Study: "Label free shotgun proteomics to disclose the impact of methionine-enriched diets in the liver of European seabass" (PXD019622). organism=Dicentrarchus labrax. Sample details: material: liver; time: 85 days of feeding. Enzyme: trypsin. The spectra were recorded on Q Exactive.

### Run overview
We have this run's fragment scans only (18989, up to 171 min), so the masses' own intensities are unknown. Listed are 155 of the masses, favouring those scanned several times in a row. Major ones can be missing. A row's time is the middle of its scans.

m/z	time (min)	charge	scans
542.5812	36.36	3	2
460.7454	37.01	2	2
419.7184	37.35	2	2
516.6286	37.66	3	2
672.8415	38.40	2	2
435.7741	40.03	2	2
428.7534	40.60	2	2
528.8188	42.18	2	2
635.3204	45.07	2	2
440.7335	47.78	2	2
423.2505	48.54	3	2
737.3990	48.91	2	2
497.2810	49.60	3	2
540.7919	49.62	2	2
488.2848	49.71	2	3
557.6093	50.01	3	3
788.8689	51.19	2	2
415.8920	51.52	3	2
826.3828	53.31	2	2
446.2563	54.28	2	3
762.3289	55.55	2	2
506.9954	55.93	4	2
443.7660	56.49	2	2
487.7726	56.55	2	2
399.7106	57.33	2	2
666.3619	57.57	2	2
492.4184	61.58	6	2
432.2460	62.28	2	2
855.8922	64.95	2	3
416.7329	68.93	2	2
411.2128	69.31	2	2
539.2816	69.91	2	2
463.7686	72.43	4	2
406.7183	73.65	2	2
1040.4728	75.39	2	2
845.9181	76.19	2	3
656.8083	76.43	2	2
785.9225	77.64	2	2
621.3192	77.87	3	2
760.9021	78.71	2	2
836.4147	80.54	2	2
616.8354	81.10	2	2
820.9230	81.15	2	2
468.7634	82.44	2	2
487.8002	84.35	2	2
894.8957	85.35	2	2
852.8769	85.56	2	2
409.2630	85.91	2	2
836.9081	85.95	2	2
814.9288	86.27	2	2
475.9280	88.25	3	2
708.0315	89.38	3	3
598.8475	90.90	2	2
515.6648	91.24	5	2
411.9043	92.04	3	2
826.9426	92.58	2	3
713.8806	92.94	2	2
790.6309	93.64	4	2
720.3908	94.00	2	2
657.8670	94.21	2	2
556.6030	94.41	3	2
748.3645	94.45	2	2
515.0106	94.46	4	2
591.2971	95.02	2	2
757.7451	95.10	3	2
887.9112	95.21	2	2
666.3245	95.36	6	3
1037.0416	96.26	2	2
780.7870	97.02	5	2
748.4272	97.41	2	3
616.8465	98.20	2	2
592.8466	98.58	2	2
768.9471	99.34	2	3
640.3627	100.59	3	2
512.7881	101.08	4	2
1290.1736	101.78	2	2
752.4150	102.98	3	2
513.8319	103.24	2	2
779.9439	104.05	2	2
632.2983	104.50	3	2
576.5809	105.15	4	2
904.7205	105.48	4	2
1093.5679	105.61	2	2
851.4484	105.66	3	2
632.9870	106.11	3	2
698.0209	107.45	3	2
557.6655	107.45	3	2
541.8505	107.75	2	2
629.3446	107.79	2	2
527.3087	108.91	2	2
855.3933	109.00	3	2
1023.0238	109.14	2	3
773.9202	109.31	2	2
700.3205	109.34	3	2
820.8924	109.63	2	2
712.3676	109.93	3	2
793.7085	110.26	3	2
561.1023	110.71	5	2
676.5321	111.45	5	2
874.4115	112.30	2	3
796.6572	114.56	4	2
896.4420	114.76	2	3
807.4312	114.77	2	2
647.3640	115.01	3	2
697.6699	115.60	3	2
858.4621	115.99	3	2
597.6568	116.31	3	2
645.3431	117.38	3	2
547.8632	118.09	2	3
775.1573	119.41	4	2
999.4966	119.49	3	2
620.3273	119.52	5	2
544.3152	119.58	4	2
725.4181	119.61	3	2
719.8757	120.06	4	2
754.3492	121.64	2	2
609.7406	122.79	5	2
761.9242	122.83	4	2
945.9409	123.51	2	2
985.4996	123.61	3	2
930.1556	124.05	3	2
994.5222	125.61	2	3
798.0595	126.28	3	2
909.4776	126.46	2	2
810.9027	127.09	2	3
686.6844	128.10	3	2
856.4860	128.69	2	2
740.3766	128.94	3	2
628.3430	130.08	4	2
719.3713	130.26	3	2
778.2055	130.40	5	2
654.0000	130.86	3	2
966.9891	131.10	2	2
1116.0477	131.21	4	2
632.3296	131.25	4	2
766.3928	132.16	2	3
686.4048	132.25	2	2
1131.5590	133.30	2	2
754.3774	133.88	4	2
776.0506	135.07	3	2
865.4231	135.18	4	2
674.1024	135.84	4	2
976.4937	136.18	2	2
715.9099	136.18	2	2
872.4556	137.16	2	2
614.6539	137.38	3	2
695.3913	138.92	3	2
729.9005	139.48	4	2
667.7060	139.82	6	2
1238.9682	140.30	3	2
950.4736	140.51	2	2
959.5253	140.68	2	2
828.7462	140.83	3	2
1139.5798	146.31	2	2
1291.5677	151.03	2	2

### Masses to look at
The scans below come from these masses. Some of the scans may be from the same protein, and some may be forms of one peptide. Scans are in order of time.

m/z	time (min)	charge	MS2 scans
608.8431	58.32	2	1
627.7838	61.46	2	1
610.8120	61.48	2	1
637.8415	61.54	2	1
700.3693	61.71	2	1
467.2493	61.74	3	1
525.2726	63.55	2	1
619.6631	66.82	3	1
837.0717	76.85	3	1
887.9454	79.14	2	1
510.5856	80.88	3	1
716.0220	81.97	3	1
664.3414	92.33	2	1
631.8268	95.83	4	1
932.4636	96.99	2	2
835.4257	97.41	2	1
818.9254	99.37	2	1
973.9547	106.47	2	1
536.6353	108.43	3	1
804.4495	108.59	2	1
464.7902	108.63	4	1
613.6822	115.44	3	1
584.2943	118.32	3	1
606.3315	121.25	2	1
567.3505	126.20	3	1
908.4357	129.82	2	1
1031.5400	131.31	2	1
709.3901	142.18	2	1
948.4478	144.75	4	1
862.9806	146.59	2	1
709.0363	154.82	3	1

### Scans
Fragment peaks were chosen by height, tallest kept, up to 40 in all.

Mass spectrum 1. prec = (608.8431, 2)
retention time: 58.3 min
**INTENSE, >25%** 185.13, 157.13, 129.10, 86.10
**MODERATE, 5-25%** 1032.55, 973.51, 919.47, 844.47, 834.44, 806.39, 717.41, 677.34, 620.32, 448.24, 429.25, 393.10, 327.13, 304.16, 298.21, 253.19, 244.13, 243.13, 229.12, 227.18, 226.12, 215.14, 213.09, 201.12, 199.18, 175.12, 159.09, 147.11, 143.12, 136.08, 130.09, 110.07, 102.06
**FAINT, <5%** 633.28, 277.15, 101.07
Ranking:
#1 LALLETQTEAK, probability 99%
Ions assigned: 86.10 [L/I immonium]; 101.07 [Q immonium]; 102.06 [E immonium]; 129.10 [y1-H2O]; 130.09 [y1-NH3]; 147.11 [y1]; 157.13 [a2]; 185.13 [b2]; 199.18 [LL-CO internal]; 201.12 [y2-NH3]; 215.14 [LE-CO internal]; 227.18 [LL internal]; 243.13 [LE internal]; 298.21 [b3]; 448.24 [y4]; 677.34 [y6]; 806.39 [y7]; 919.47 [y8]; 1032.55 [y9]

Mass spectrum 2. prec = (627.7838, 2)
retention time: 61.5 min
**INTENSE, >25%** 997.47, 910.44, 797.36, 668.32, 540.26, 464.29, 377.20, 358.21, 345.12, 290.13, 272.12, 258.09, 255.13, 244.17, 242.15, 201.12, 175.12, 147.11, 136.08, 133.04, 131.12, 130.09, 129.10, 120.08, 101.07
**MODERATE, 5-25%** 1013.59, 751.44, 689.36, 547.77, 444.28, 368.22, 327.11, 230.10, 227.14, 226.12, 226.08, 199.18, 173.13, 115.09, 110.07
Ranking:
#1 C(+57.02)PSLEQYAMR, probability 99%
Ions assigned: 101.07 [Q immonium]; 133.04 [a1]; 136.08 [Y immonium]; 173.13 [SL-CO internal]; 175.12 [y1]; 201.12 [SL internal]; 230.10 [a2]; 258.09 [b2]; 327.11 [b3-H2O]; 345.12 [b3]; 377.20 [y3]; 540.26 [y4]; 547.77 [y9^2+]; 668.32 [y5]; 797.36 [y6]; 910.44 [y7]; 997.47 [y8]

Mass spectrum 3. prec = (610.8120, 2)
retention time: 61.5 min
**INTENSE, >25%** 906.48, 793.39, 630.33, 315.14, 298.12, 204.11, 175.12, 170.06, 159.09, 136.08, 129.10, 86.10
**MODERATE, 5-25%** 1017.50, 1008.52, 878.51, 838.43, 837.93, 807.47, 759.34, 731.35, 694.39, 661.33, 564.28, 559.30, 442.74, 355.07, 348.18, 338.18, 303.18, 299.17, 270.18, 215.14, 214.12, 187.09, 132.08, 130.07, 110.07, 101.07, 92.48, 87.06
Ranking:
#1 WQLYAAQNAR, probability 99%
Ions assigned: 86.10 [L/I immonium]; 87.06 [N immonium]; 101.07 [Q immonium]; 136.08 [Y immonium]; 159.09 [W immonium]; 175.12 [y1]; 298.12 [b2-NH3]; 315.14 [b2]; 559.30 [y5]; 630.33 [y6]; 793.39 [y7]; 906.48 [y8]; 1017.50 [y9-NH3]

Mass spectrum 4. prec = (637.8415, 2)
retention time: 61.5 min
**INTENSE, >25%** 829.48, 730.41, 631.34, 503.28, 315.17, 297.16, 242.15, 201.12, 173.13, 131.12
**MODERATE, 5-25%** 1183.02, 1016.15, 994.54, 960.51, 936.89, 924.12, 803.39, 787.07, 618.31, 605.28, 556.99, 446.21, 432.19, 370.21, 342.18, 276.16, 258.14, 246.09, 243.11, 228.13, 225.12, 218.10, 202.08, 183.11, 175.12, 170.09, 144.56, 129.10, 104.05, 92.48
Ranking:
#1 ISNMVVQNLEK, probability 99%
Ions assigned: 104.05 [M immonium]; 129.10 [y1-H2O]; 173.13 [a2]; 183.11 [b2-H2O]; 201.12 [b2]; 202.08 [SN internal]; 218.10 [NM-CO internal]; 228.13 [VQ internal]; 243.11 [QN internal]; 246.09 [NM internal]; 258.14 [y2-H2O]; 276.16 [y2]; 297.16 [b3-H2O]; 315.17 [b3]; 342.18 [VQN internal]; 432.19 [SNMV internal]; 446.21 [b4]; 503.28 [y4]; 631.34 [y5]; 730.41 [y6]; 829.48 [y7]; 960.51 [y8]

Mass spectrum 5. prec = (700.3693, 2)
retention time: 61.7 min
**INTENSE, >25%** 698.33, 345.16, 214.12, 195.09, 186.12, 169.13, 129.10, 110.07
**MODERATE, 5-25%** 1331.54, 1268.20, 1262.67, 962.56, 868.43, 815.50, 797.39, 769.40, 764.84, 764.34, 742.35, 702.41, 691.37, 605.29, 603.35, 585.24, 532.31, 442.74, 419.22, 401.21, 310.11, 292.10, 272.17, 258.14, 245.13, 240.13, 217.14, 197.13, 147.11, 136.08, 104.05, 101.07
Ranking:
#1 HGDQFLVALGSQK, probability 99%
Ions assigned: 101.07 [Q immonium]; 110.07 [H immonium]; 129.10 [y1-H2O]; 147.11 [y1]; 195.09 [b2]; 258.14 [y2-NH3]; 292.10 [b3-H2O]; 310.11 [b3]; 401.21 [y4-H2O]; 419.22 [y4]; 532.31 [y5]; 585.24 [b5]; 603.35 [y6]; 691.37 [p-H2O^2+]; 698.33 [b6]; 702.41 [y7]; 769.40 [a7]; 797.39 [b7]; 815.50 [y8]; 868.43 [b8]; 962.56 [y9]; 1262.67 [y12]
Likely co-fragmented peptide: NVMLLPVGSSDDGAHSQNEK (3+, m/z 700.00): 214.12 [b2]; 345.16 [b3]; 605.29 [y5]; 742.35 [y6]; 1331.54 [y13]

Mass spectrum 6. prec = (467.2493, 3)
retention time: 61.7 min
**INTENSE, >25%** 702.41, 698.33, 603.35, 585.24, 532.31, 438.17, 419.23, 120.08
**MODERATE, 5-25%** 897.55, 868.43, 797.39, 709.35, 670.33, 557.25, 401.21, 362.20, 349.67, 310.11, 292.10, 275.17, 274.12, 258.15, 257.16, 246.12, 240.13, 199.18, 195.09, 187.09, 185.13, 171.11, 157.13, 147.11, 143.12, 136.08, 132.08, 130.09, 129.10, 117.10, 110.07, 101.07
Same neutral mass as scan 5, in a different charge state and at about the same time. Shared peaks include that scan's b6, b7, b8, y1, y4, y5, y6 and y7.
Ranking:
#1 HGDQFLVALGSQK, probability 99%
Ions assigned: 101.07 [Q immonium]; 110.07 [H immonium]; 120.08 [F immonium]; 129.10 [y1-H2O]; 130.09 [y1-NH3]; 143.12 [VA-CO internal]; 147.11 [y1]; 157.13 [AL-CO internal]; 171.11 [VA internal]; 185.13 [AL internal]; 195.09 [b2]; 257.16 [y2-H2O]; 258.15 [y2-NH3]; 275.17 [y2]; 292.10 [b3-H2O]; 310.11 [b3]; 349.67 [b6^2+]; 362.20 [y3]; 401.21 [y4-H2O]; 419.23 [y4]; 438.17 [b4]; 532.31 [y5]; 557.25 [a5]; 585.24 [b5]; 603.35 [y6]; 670.33 [a6]; 698.33 [b6]; 702.41 [y7]; 797.39 [b7]; 868.43 [b8]

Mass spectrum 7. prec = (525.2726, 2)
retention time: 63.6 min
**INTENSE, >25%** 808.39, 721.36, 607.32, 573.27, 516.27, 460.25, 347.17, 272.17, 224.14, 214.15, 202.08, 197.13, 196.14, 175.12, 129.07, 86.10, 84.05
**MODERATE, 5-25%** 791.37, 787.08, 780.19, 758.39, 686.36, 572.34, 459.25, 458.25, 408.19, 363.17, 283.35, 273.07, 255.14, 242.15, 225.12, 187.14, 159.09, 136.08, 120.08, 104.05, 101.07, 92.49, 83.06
Ranking:
#1 QLSNFLGDR, probability 99%
Ions assigned: 84.05 [Q-NH3 immonium]; 86.10 [L/I immonium]; 101.07 [a1]; 120.08 [F immonium]; 175.12 [y1]; 202.08 [SN internal]; 214.15 [a2]; 224.14 [b2-H2O]; 225.12 [b2-NH3]; 242.15 [b2]; 347.17 [y3]; 460.25 [y4]; 516.27 [p-H2O^2+]; 573.27 [b5-NH3]; 607.32 [y5]; 686.36 [b6-NH3]; 721.36 [y6]; 791.37 [y7-NH3]; 808.39 [y7]

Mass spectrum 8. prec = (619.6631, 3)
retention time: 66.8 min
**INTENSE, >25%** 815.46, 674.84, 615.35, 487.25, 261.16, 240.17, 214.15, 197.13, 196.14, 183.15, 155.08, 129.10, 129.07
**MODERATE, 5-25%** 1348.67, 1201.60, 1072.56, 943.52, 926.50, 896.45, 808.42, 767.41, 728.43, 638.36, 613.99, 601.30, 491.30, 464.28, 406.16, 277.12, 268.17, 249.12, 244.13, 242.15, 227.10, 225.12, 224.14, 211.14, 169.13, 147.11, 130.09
Ranking:
#1 QIGPIFEEQSLKPENK, probability 99%
Ions assigned: 129.10 [y1-H2O]; 130.09 [y1-NH3]; 147.11 [y1]; 155.08 [GP internal]; 183.15 [PI-CO internal]; 211.14 [PI internal]; 214.15 [a2]; 224.14 [b2-H2O]; 225.12 [b2-NH3]; 227.10 [PE internal]; 242.15 [b2]; 244.13 [y4^2+]; 249.12 [FE-CO internal]; 261.16 [y2]; 268.17 [IGP internal]; 277.12 [FE internal]; 406.16 [FEE internal]; 487.25 [y4]; 491.30 [b5-H2O]; 601.30 [y10^2+]; 615.35 [y5]; 638.36 [b6-H2O]; 674.84 [y11^2+]; 728.43 [y6]; 767.41 [b7-H2O]; 808.42 [y14^2+]; 815.46 [y7]; 896.45 [b8-H2O]; 926.50 [y8-NH3]; 943.52 [y8]; 1072.56 [y9]; 1201.60 [y10]; 1348.67 [y11]

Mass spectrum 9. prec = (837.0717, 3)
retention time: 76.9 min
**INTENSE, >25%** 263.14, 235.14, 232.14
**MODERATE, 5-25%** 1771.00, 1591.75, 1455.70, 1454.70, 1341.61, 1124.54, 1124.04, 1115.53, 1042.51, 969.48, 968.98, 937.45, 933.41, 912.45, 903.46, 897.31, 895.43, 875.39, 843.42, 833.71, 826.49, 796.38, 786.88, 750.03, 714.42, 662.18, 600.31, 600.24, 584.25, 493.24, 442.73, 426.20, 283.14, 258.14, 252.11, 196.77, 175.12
Ranking:
#1 VYYFNHITNASQWERPVGDGR, probability 90%
Ions assigned: 175.12 [y1]; 232.14 [y2]; 235.14 [a2]; 252.11 [NH internal]; 263.14 [b2]; 426.20 [b3]; 600.31 [y6]; 786.88 [y14^2+]; 843.42 [y15^2+]; 937.45 [b7]; 968.98 [y17^2+]; 1042.51 [y18^2+]; 1115.53 [y19-NH3^2+]; 1124.04 [y19^2+]; 1124.54 [y19^2+ isotope]

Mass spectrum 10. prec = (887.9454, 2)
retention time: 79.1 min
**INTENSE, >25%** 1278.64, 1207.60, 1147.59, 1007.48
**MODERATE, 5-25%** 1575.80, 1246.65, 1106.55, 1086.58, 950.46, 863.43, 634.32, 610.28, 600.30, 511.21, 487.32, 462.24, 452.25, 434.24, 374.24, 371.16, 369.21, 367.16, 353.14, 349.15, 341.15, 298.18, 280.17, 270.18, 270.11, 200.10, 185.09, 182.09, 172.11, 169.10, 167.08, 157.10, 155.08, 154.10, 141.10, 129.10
Ranking:
#1 APGDTSVPSTNLQNAFR, probability 90%
Ions assigned: 141.10 [a2]; 169.10 [b2]; 270.11 [PGD internal]; 341.15 [b4]; 371.16 [PGDT internal]; 511.21 [b6-H2O]; 610.28 [b7-H2O]; 1147.59 [y10]; 1246.65 [y11]
Likely co-fragmented peptide: QAPSIATVGSTC(+57.02)DLNLK (2+, m/z 887.95): 200.10 [b2]; 374.24 [y3]; 487.32 [y4]; 863.43 [y7]; 950.46 [y8]; 1007.48 [y9]; 1106.55 [y10]; 1207.60 [y11]; 1278.64 [y12]; 1575.80 [y15]

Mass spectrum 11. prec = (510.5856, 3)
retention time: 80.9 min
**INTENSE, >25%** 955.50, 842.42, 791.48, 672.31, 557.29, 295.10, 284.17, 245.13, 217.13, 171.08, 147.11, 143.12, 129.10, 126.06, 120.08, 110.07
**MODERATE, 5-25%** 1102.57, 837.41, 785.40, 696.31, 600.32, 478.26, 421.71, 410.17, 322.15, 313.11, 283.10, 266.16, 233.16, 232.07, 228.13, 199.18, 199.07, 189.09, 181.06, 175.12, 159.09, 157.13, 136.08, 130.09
Ranking:
#1 ESNPFLGIDC(+57.02)LHK, probability 99%
Ions assigned: 110.07 [H immonium]; 120.08 [F immonium]; 129.10 [y1-H2O]; 130.09 [y1-NH3]; 147.11 [y1]; 189.09 [a2]; 199.07 [b2-H2O]; 217.13 [PF-CO internal]; 245.13 [PF internal]; 266.16 [y2-H2O]; 284.17 [y2]; 313.11 [b3-H2O]; 410.17 [b4-H2O]; 421.71 [y7^2+]; 478.26 [y8^2+]; 557.29 [y4]; 600.32 [y10^2+]; 672.31 [y5]; 785.40 [y6]; 842.42 [y7]; 955.50 [y8]; 1102.57 [y9]

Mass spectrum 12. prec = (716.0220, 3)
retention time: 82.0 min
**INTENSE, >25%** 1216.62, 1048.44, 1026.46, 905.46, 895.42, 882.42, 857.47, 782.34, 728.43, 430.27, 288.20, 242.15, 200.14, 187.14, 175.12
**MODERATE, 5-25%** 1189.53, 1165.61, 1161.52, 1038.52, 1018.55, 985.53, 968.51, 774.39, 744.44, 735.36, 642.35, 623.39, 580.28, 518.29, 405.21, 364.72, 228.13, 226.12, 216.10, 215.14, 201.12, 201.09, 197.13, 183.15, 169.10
Ranking:
#1 VSDQTDRDMIQEPLTELR, probability 90%
Ions assigned: 169.10 [b2-H2O]; 175.12 [y1]; 288.20 [y2]; 364.72 [y6^2+]; 518.29 [y4]; 728.43 [y6]; 857.47 [y7]; 968.51 [y8-NH3]; 985.53 [y8]; 1048.44 [b9]; 1161.52 [b10]
Likely co-fragmented peptide: NLKPLGPMQFLGDEETVKK (3+, m/z 715.39): 228.13 [b2]; 623.39 [b6]; 905.46 [y8]; 1018.55 [y9]; 1165.61 [y10]

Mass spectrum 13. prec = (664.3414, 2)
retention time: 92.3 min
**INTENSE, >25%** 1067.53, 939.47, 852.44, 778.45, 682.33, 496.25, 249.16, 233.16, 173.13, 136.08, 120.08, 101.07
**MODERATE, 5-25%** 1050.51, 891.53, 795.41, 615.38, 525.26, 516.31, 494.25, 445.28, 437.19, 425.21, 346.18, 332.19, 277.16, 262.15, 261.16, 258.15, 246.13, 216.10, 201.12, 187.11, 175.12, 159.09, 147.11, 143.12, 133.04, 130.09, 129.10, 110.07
Ranking:
#1 FIQSGLWAYSR, probability 99%
Ions assigned: 101.07 [Q immonium]; 120.08 [F immonium]; 136.08 [Y immonium]; 159.09 [W immonium]; 175.12 [y1]; 216.10 [QS internal]; 233.16 [a2]; 258.15 [SGL internal]; 261.16 [b2]; 262.15 [y2]; 425.21 [y3]; 496.25 [y4]; 525.26 [y9-H2O^2+]; 682.33 [y5]; 795.41 [y6]; 852.44 [y7]; 939.47 [y8]; 1050.51 [y9-NH3]; 1067.53 [y9]

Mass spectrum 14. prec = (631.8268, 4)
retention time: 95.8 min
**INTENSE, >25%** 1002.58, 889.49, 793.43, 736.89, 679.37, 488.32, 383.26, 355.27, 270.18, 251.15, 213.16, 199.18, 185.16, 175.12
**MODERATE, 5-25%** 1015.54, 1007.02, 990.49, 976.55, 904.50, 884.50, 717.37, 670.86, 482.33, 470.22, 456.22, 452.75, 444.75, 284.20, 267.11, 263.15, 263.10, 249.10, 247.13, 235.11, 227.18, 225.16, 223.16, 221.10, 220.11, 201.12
Ranking:
#1 FDLHTTSHIDQLLDREDVTLR, probability 90%
Ions assigned: 175.12 [y1]; 235.11 [a2]; 263.10 [b2]; 444.75 [y7^2+]; 470.22 [b8^2+]; 488.32 [y4]; 670.86 [y11-NH3^2+]; 679.37 [y11^2+]; 736.89 [y12^2+]; 793.43 [y13^2+]

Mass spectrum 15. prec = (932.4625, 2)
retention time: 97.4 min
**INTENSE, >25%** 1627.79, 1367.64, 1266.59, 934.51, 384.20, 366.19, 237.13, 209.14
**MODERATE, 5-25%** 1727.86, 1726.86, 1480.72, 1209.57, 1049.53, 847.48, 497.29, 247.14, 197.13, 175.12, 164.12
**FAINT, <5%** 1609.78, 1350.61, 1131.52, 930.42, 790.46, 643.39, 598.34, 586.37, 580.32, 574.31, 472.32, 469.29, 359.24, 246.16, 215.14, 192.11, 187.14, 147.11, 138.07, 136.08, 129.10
Ranking:
#1 HVFITGC(+57.02)DSGFGNLLAR, probability 99%
Ions assigned: 175.12 [y1]; 187.14 [IT-CO internal]; 197.13 [IT-H2O internal]; 209.14 [a2]; 215.14 [IT internal]; 237.13 [b2]; 246.16 [y2]; 247.14 [VF internal]; 359.24 [y3]; 366.19 [b3-H2O]; 384.20 [b3]; 469.29 [a4]; 472.32 [y4]; 497.29 [b4]; 580.32 [b5-H2O]; 586.37 [y5]; 598.34 [b5]; 643.39 [y6]; 790.46 [y7]; 847.48 [y8]; 930.42 [b8]; 934.51 [y9]; 1049.53 [y10]; 1209.57 [y11]; 1266.59 [y12]; 1350.61 [y13-NH3]; 1367.64 [y13]; 1480.72 [y14]; 1609.78 [y15-H2O]; 1627.79 [y15]; 1726.86 [y16]; 1727.86 [y16 isotope]

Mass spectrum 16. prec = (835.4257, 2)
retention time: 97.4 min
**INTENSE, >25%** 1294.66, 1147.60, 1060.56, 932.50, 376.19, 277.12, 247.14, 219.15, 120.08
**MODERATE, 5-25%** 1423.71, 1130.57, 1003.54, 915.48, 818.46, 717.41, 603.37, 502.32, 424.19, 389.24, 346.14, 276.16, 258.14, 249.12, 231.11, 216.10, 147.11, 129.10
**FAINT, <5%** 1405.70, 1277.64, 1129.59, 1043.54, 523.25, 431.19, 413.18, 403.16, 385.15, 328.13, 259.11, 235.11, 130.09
Ranking:
#1 VFEFSGANTNTLLEK, probability 99%
Ions assigned: 120.08 [F immonium]; 129.10 [y1-H2O]; 130.09 [y1-NH3]; 147.11 [y1]; 216.10 [NT internal]; 219.15 [a2]; 235.11 [FS internal]; 247.14 [b2]; 249.12 [FE-CO internal]; 258.14 [y2-H2O]; 259.11 [FE-H2O internal]; 276.16 [y2]; 277.12 [FE internal]; 376.19 [b3]; 389.24 [y3]; 424.19 [FEF internal]; 431.19 [NTNT internal]; 502.32 [y4]; 523.25 [b4]; 603.37 [y5]; 717.41 [y6]; 818.46 [y7]; 915.48 [y8-NH3]; 932.50 [y8]; 1003.54 [y9]; 1043.54 [y10-NH3]; 1060.56 [y10]; 1129.59 [y11-H2O]; 1130.57 [y11-NH3]; 1147.60 [y11]; 1277.64 [y12-NH3]; 1294.66 [y12]; 1405.70 [y13-H2O]; 1423.71 [y13]

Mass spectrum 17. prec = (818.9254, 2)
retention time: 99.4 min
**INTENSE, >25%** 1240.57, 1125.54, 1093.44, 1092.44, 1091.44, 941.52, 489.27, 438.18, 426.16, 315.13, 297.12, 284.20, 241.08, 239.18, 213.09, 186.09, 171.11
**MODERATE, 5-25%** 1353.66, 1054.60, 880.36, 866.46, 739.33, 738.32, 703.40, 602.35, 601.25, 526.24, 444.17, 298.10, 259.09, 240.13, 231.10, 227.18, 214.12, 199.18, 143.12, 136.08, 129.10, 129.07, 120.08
Ranking:
#1 VALLDGSDYTINVEK, probability 99%
Ions assigned: 129.10 [y1-H2O]; 136.08 [Y immonium]; 143.12 [a2]; 171.11 [b2]; 284.20 [b3]; 489.27 [y4]; 602.35 [y5]; 703.40 [y6]; 866.46 [y7]; 1125.54 [y10]; 1240.57 [y11]; 1353.66 [y12]
Likely co-fragmented peptide: EEGQVPDMFYC(+57.02)MK (2+, m/z 817.34): 259.09 [b2]; 438.18 [y3]; 444.17 [b4]; 601.25 [y4]; 1091.44 [y8]

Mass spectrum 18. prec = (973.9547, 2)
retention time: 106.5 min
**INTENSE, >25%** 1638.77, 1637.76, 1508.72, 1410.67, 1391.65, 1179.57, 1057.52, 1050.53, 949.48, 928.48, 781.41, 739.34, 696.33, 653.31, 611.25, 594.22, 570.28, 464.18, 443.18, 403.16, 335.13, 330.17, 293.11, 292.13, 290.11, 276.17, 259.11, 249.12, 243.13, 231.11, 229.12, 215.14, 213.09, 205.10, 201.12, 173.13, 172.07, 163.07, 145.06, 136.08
Ranking:
#1 GNYEFKPITEETVEFGS, probability 99%
Ions assigned: 136.08 [Y immonium]; 145.06 [y2-H2O]; 163.07 [y2]; 172.07 [b2]; 173.13 [TV-CO internal]; 201.12 [TV internal]; 205.10 [FG internal]; 215.14 [IT internal]; 229.12 [VE internal]; 276.17 [FK internal]; 292.13 [y3-H2O]; 293.11 [YE internal]; 330.17 [ETV internal]; 335.13 [b3]; 464.18 [b4]; 570.28 [PITEE internal]; 594.22 [b5-NH3]; 611.25 [b5]; 696.33 [b12-H2O^2+]; 739.34 [b6]; 949.48 [b8]; 1050.53 [b9]; 1179.57 [b10]; 1391.65 [b12-H2O]; 1508.72 [b13]; 1637.76 [b14]; 1638.77 [b14 isotope]

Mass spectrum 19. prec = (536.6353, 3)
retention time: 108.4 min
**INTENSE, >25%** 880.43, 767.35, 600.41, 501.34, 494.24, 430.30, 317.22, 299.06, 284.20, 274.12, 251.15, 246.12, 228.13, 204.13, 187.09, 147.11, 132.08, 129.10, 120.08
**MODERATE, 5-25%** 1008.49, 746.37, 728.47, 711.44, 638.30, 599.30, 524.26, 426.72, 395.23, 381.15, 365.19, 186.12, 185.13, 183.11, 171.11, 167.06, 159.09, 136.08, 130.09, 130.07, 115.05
Ranking:
#1 SWLHNELQVALLGK, probability 99%
Ions assigned: 129.10 [y1-H2O]; 130.09 [y1-NH3]; 147.11 [y1]; 159.09 [W immonium]; 171.11 [VA internal]; 185.13 [AL internal]; 186.12 [y2-H2O]; 204.13 [y2]; 228.13 [QV internal]; 246.12 [a2]; 251.15 [LH internal]; 274.12 [b2]; 284.20 [VAL internal]; 317.22 [y3]; 365.19 [LHN internal]; 381.15 [HNE internal]; 430.30 [y4]; 494.24 [LHNE internal]; 501.34 [y5]; 524.26 [b4]; 600.41 [y6]; 638.30 [b5]; 711.44 [y7-NH3]; 728.47 [y7]; 767.35 [b6]; 880.43 [b7]; 1008.49 [b8]

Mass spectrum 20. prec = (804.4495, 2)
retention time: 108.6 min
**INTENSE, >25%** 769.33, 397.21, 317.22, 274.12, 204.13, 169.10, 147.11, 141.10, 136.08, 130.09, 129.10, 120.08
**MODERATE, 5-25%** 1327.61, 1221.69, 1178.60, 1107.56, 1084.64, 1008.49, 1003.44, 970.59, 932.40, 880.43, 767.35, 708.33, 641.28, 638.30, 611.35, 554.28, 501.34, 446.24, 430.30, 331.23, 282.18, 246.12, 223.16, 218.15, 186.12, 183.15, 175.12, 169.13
Same neutral mass as scan 19, at another charge and at about the same time. The peaks in common include that scan's b6, b7, b8, y1, y2, y3, y4 and y5.
Ranking:
#1 SWLHNELQVALLGK, probability 99%
Ions assigned: 129.10 [y1-H2O]; 130.09 [y1-NH3]; 147.11 [y1]; 186.12 [y2-H2O]; 204.13 [y2]; 246.12 [a2]; 274.12 [b2]; 317.22 [y3]; 430.30 [y4]; 501.34 [y5]; 554.28 [b9^2+]; 611.35 [y11^2+]; 638.30 [b5]; 767.35 [b6]; 880.43 [b7]; 970.59 [y9]; 1008.49 [b8]; 1084.64 [y10]; 1107.56 [b9]; 1178.60 [b10]; 1221.69 [y11]

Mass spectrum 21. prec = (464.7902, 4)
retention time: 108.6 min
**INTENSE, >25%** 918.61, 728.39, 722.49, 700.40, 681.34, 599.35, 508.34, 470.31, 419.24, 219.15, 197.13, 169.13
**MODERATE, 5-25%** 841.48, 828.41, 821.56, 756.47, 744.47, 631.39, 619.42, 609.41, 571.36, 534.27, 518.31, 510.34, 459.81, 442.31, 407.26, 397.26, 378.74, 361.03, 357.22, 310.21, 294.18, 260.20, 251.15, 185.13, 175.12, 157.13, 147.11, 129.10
Ranking:
#1 RVTLEELPPVLVLHLK, probability 99%
Ions assigned: 129.10 [y1-H2O]; 147.11 [y1]; 169.13 [PV-CO internal]; 197.13 [PV internal]; 251.15 [LH internal]; 260.20 [y2]; 294.18 [PPV internal]; 310.21 [PVL internal]; 357.22 [b3]; 397.26 [y3]; 407.26 [LPPV internal]; 442.31 [a4]; 459.81 [y8^2+]; 470.31 [b4]; 508.34 [y9^2+]; 510.34 [y4]; 571.36 [a5]; 599.35 [b5]; 609.41 [y5]; 619.42 [PPVLVL internal]; 700.40 [a6]; 722.49 [y6]; 728.39 [b6]; 821.56 [y7]; 841.48 [b7]; 918.61 [y8]
Likely co-fragmented peptide: VFFDLMR (2+, m/z 464.24): 175.12 [y1]; 419.24 [y3]; 534.27 [y4]; 681.34 [y5]; 828.41 [y6]

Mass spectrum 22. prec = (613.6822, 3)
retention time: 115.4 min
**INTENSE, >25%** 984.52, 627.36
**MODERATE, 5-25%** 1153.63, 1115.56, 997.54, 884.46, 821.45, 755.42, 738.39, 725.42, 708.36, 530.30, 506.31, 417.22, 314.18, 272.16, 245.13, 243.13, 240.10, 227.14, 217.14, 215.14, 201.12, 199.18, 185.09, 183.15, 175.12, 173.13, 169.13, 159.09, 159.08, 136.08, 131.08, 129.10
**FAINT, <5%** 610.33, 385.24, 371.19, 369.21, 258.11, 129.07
Ranking:
#1 SAILTTVGVLEQPLGNAR, probability 99%
Ions assigned: 131.08 [a2]; 159.08 [b2]; 173.13 [TV-CO internal]; 175.12 [y1]; 201.12 [TV internal]; 215.14 [LT internal]; 240.10 [EQ-H2O internal]; 243.13 [LE internal]; 258.11 [EQ internal]; 272.16 [b3]; 314.18 [y6^2+]; 371.19 [LEQ internal]; 385.24 [b4]; 417.22 [y4]; 530.30 [y5]; 610.33 [y6-NH3]; 627.36 [y6]; 725.42 [b8-H2O]; 738.39 [y7-NH3]; 755.42 [y7]; 884.46 [y8]; 997.54 [y9]; 1153.63 [y11]

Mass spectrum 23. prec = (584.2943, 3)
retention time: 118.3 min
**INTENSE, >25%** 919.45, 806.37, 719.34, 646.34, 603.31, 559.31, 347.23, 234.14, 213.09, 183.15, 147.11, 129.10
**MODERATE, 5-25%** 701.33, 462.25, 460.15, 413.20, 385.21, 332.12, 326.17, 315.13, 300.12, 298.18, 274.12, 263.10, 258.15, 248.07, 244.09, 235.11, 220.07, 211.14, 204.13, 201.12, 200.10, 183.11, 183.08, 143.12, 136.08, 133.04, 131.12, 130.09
Ranking:
#1 AQDFSLGILC(+57.02)SPDISK, probability 99%
Ions assigned: 129.10 [y1-H2O]; 130.09 [y1-NH3]; 133.04 [C(cam) immonium]; 147.11 [y1]; 183.08 [b2-NH3]; 183.11 [SL-H2O internal]; 200.10 [b2]; 201.12 [SL internal]; 213.09 [PD internal]; 220.07 [C(+57.02)S-CO internal]; 234.14 [y2]; 235.11 [FS internal]; 244.09 [QD internal]; 248.07 [C(+57.02)S internal]; 258.15 [SLG internal]; 263.10 [DF internal]; 274.12 [LC(+57.02) internal]; 300.12 [SPD internal]; 315.13 [b3]; 326.17 [PDI internal]; 347.23 [y3]; 413.20 [SPDI internal]; 460.15 [C(+57.02)SPD internal]; 462.25 [y4]; 559.31 [y5]; 646.34 [y6]; 701.33 [b7-H2O]; 719.34 [b7]; 806.37 [y7]; 919.45 [y8]

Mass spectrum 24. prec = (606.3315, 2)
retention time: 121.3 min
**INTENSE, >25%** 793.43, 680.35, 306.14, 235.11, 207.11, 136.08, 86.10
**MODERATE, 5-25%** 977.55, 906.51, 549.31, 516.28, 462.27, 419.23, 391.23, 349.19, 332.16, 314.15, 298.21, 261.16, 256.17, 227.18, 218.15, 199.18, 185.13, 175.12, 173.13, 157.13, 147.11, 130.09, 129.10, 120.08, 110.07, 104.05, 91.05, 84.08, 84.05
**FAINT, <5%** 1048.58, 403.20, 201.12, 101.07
Ranking:
#1 YAALIMSLMAK, probability 99%
Ions assigned: 84.08 [K-NH3 immonium]; 86.10 [L/I immonium]; 104.05 [M immonium]; 129.10 [y1-H2O]; 130.09 [y1-NH3]; 136.08 [Y immonium]; 147.11 [y1]; 157.13 [AL-CO internal]; 185.13 [AL internal]; 199.18 [LI-CO internal]; 201.12 [y2-NH3]; 207.11 [a2]; 218.15 [y2]; 227.18 [LI internal]; 235.11 [b2]; 256.17 [AAL internal]; 298.21 [ALI internal]; 306.14 [b3]; 332.16 [y3-NH3]; 349.19 [y3]; 391.23 [a4]; 403.20 [SLMA internal]; 419.23 [b4]; 462.27 [y4]; 516.28 [y10-NH3^2+]; 549.31 [y5]; 680.35 [y6]; 793.43 [y7]; 906.51 [y8]; 977.55 [y9]; 1048.58 [y10]

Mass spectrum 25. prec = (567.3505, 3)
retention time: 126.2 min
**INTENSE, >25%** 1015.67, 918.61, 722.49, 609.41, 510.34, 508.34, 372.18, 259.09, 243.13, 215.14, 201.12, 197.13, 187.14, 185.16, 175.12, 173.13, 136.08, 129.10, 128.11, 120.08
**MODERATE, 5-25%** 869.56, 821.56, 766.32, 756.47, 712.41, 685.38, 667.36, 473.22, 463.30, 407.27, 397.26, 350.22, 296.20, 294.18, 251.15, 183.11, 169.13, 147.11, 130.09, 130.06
Relative to scan 21, this peptide measures about 156.10 Da lighter. The peaks in common include scan 21's y1, y3, y4, y5, y6, y7, y8 and y9^2+. Moved by the same mass: scan 21's b3 to 201.12 (b2 here), b7 to 685.38 (b6 here).
Ranking:
#1 VTLEELPPVLVLHLK, probability 99%
Ions assigned: 129.10 [y1-H2O]; 130.09 [y1-NH3]; 147.11 [y1]; 169.13 [PV-CO internal]; 173.13 [a2]; 183.11 [b2-H2O]; 187.14 [TL-CO internal]; 197.13 [PV internal]; 201.12 [b2]; 215.14 [TL internal]; 243.13 [LE internal]; 251.15 [LH internal]; 259.09 [EE internal]; 294.18 [PPV internal]; 296.20 [b3-H2O]; 350.22 [VLH internal]; 372.18 [LEE internal]; 397.26 [y3]; 407.27 [LPPV internal]; 463.30 [LVLH internal]; 473.22 [TLEE internal]; 508.34 [y9^2+]; 510.34 [y4]; 609.41 [y5]; 667.36 [b6-H2O]; 685.38 [b6]; 722.49 [y6]; 821.56 [y7]; 918.61 [y8]; 1015.67 [y9]

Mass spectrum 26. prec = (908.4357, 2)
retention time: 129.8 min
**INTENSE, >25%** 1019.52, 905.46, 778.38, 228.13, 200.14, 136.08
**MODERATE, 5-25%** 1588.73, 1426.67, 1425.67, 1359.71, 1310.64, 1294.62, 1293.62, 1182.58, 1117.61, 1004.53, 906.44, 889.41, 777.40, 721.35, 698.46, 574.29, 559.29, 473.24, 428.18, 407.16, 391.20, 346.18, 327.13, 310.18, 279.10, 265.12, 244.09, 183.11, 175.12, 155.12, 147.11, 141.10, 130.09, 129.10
Ranking:
#1 NLYDQYLQGFTYYK, probability 99%
Ions assigned: 129.10 [y1-H2O]; 130.09 [y1-NH3]; 136.08 [Y immonium]; 147.11 [y1]; 200.14 [a2]; 228.13 [b2]; 244.09 [DQ internal]; 265.12 [TY internal]; 279.10 [YD internal]; 310.18 [y2]; 327.13 [YY internal]; 391.20 [b3]; 407.16 [YDQ internal]; 428.18 [TYY internal]; 473.24 [y3]; 574.29 [y4]; 721.35 [y5]; 778.38 [y6]; 889.41 [y7-NH3]; 906.44 [y7]; 1019.52 [y8]; 1182.58 [y9]; 1293.62 [y10-NH3]; 1294.62 [y10-NH3 isotope]; 1310.64 [y10]; 1425.67 [y11]; 1426.67 [y11 isotope]; 1588.73 [y12]

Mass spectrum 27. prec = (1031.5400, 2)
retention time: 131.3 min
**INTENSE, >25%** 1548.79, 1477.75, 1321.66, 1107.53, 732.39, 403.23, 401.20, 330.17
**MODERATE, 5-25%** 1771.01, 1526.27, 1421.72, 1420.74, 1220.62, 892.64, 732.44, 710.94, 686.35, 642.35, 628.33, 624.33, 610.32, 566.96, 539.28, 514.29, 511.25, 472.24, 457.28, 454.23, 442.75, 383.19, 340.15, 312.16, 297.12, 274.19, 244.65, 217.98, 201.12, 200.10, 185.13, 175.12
Ranking:
#1 AISELAGVTLPYDTLDEVR, probability 99%
Ions assigned: 175.12 [y1]; 185.13 [b2]; 201.12 [IS internal]; 274.19 [y2]; 312.16 [ISE-H2O internal]; 330.17 [ISE internal]; 383.19 [b4-H2O]; 401.20 [b4]; 403.23 [y3]; 514.29 [b5]; 624.33 [b7-H2O]; 642.35 [b7]; 732.39 [y6]; 1107.53 [y9]; 1220.62 [y10]; 1321.66 [y11]; 1420.74 [y12]; 1477.75 [y13]; 1548.79 [y14]

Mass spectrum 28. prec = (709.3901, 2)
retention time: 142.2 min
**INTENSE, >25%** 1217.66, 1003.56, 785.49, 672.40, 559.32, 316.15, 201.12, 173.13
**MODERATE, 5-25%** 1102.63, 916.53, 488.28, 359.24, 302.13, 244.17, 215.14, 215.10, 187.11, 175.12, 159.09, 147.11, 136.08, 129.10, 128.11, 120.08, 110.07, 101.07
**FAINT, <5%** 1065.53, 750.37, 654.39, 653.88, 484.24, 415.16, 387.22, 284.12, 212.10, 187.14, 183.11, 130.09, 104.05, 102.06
Ranking:
#1 TVDVSMILAEAIR, probability 99%
Ions assigned: 102.06 [E immonium]; 104.05 [M immonium]; 173.13 [a2]; 175.12 [y1]; 183.11 [b2-H2O]; 187.11 [VS internal]; 201.12 [b2]; 215.10 [VD internal]; 284.12 [DVS-H2O internal]; 302.13 [DVS internal]; 316.15 [b3]; 359.24 [y3]; 484.24 [b5-H2O]; 488.28 [y4]; 559.32 [y5]; 672.40 [y6]; 785.49 [y7]; 916.53 [y8]; 1003.56 [y9]; 1102.63 [y10]; 1217.66 [y11]

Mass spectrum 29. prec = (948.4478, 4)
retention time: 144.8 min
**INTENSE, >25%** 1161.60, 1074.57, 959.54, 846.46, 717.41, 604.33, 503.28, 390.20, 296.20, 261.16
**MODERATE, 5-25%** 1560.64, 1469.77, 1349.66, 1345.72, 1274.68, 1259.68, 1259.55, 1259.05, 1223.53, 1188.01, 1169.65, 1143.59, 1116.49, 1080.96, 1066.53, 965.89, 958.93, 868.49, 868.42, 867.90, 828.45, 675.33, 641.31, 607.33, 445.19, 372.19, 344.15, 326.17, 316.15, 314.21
Ranking:
#1 LSIMSSDNHMNNSEKEVDEVDAALSDLEITLEGGK, probability 99%
Ions assigned: 261.16 [y3]; 296.20 [b3-H2O]; 314.21 [b3]; 316.15 [LSD internal]; 344.15 [EVD internal]; 372.19 [y4-H2O]; 390.20 [y4]; 445.19 [SDLE internal]; 503.28 [y5]; 604.33 [y6]; 717.41 [y7]; 828.45 [y8-H2O]; 846.46 [y8]; 958.93 [b17^2+]; 959.54 [y9]; 1074.57 [y10]; 1080.96 [b19^2+]; 1116.49 [b10]; 1143.59 [y11-H2O]; 1161.60 [y11]; 1188.01 [b21^2+]; 1223.53 [b22^2+]; 1259.05 [b23^2+]; 1259.55 [b23^2+ isotope]; 1274.68 [y12]; 1345.72 [y13]; 1560.64 [b14]

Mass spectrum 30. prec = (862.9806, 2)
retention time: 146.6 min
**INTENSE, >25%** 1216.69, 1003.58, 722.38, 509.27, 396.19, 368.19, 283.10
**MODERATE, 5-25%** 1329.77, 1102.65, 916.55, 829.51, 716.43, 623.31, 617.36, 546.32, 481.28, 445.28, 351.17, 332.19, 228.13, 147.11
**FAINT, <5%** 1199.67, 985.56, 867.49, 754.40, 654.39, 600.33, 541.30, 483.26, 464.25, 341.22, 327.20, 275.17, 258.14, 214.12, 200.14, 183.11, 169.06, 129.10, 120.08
Ranking: no confident match

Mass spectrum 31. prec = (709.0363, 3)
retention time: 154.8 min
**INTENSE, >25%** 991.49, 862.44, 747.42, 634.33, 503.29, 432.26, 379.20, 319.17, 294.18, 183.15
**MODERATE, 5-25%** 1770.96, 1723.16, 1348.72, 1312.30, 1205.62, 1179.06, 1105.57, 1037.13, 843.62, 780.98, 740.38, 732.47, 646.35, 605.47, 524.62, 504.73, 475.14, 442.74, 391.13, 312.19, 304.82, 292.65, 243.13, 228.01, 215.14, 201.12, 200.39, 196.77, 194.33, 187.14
Ranking:
#1 (-17.03)-QGLPLTAGAQTLEDLMALSGR, probability 90%
Ions assigned: 187.14 [LT-CO internal]; 201.12 [LS internal]; 215.14 [LT internal]; 243.13 [LE internal]; 294.18 [PLT-H2O internal]; 312.19 [PLT internal]; 319.17 [y3]; 379.20 [b4]; 432.26 [y4]; 503.29 [y5]; 634.33 [y6]; 646.35 [b7-H2O]; 747.42 [y7]; 862.44 [y8]; 991.49 [y9]; 1205.62 [y11]

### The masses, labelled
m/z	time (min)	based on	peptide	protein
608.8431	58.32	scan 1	LALLETQTEAK	gcn1
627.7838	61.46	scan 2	C(+57.02)PSLEQYAMR	T-complex protein 1 subunit epsilon (A0A8C4HYI5)
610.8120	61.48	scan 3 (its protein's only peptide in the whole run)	WQLYAAQNAR	clptm1 (rests on one peptide)
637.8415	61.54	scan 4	ISNMVVQNLEK	ppp6r2a
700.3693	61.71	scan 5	HGDQFLVALGSQK	Pyridoxal kinase (A0A8C4D901)
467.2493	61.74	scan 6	HGDQFLVALGSQK	Pyridoxal kinase (A0A8C4D901)
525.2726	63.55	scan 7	QLSNFLGDR	glutathione transferase (A0A8C4HZ74)
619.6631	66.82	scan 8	QIGPIFEEQSLKPENK	Thioredoxin (A0A8P4G1F1)
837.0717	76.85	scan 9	VYYFNHITNASQWERPVGDGR	pin1
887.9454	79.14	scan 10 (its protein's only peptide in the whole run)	APGDTSVPSTNLQNAFR	FACT complex subunit (A0A8C4DJA3) (rests on one peptide)
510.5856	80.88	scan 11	ESNPFLGIDC(+57.02)LHK	T-complex protein 1 subunit epsilon (A0A8C4HYI5)
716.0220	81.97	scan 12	VSDQTDRDMIQEPLTELR	macf1a
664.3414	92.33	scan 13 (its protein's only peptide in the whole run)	FIQSGLWAYSR	si:ch211-210c8.6 (rests on one peptide)
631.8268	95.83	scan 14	FDLHTTSHIDQLLDREDVTLR	ppp6r2a
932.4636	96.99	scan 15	HVFITGC(+57.02)DSGFGNLLAR	rdh1
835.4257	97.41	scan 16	VFEFSGANTNTLLEK	Thioredoxin (A0A8P4G1F1)
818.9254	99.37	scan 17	VALLDGSDYTINVEK	epb41l3b
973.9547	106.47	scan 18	GNYEFKPITEETVEFGS	abcd3a
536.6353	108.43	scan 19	SWLHNELQVALLGK	NADH-ubiquinone oxidoreductase 75 kDa subunit, mitochondrial (A0A8C4ES99)
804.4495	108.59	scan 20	SWLHNELQVALLGK	NADH-ubiquinone oxidoreductase 75 kDa subunit, mitochondrial (A0A8C4ES99)
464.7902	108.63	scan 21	RVTLEELPPVLVLHLK	usp10
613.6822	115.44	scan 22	SAILTTVGVLEQPLGNAR	ppp6r2a
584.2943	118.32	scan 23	AQDFSLGILC(+57.02)SPDISK	rdh1
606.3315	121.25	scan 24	YAALIMSLMAK	thiopurine S-methyltransferase (A0A8C4GSQ7)
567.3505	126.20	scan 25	VTLEELPPVLVLHLK	usp10
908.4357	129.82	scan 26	NLYDQYLQGFTYYK	abcd3a
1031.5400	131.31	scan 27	AISELAGVTLPYDTLDEVR	NADH-ubiquinone oxidoreductase 75 kDa subunit, mitochondrial (A0A8C4ES99)
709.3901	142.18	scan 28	TVDVSMILAEAIR	Ribose-phosphate pyrophosphokinase N-terminal domain-containing protein (A0A8C4DF07)
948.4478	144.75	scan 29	LSIMSSDNHMNNSEKEVDEVDAALSDLEITLEGGK	fermt2
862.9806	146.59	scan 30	unlabelled	-
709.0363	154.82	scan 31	(-17.03)-QGLPLTAGAQTLEDLMALSGR	atp8a2

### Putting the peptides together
- Scans 2 and 11: 2 peptides of T-complex protein 1 subunit epsilon (A0A8C4HYI5). These scans cover residues 466-475 and 510-522 of its 567 residues.
- Scans 4, 14 and 22: 3 peptides of Protein phosphatase 6 regulatory subunit 2 (ppp6r2a, A0A8P4KSE6). These scans cover residues 5-25, 326-343 and 490-500 of its 897 residues.
- Scans 8 and 16: 2 peptides of Thioredoxin (A0A8P4G1F1). These scans cover residues 33-48 and 84-98 of its 104 residues.
- Scans 15 and 23: 2 peptides of Retinol dehydrogenase 1 (rdh1, A0A8C4IL34). These scans cover residues 81-97 and 299-314 of its 363 residues.
- Scans 18 and 26: 2 peptides of ATP-binding cassette sub-family D member 3 (abcd3a, A0A8C4HLA8). These scans cover residues 161-174 and 643-659 of its 659 residues.
- Scans 19, 20 and 27: 2 peptides of NADH-ubiquinone oxidoreductase 75 kDa subunit, mitochondrial (A0A8C4ES99). These scans cover residues 428-441 and 632-650 of its 734 residues.
- Scans 21 and 25: 2 peptides of Ubiquitin carboxyl-terminal hydrolase (usp10, A0A8C4NS74). These scans cover residues 756-771 of its 882 residues.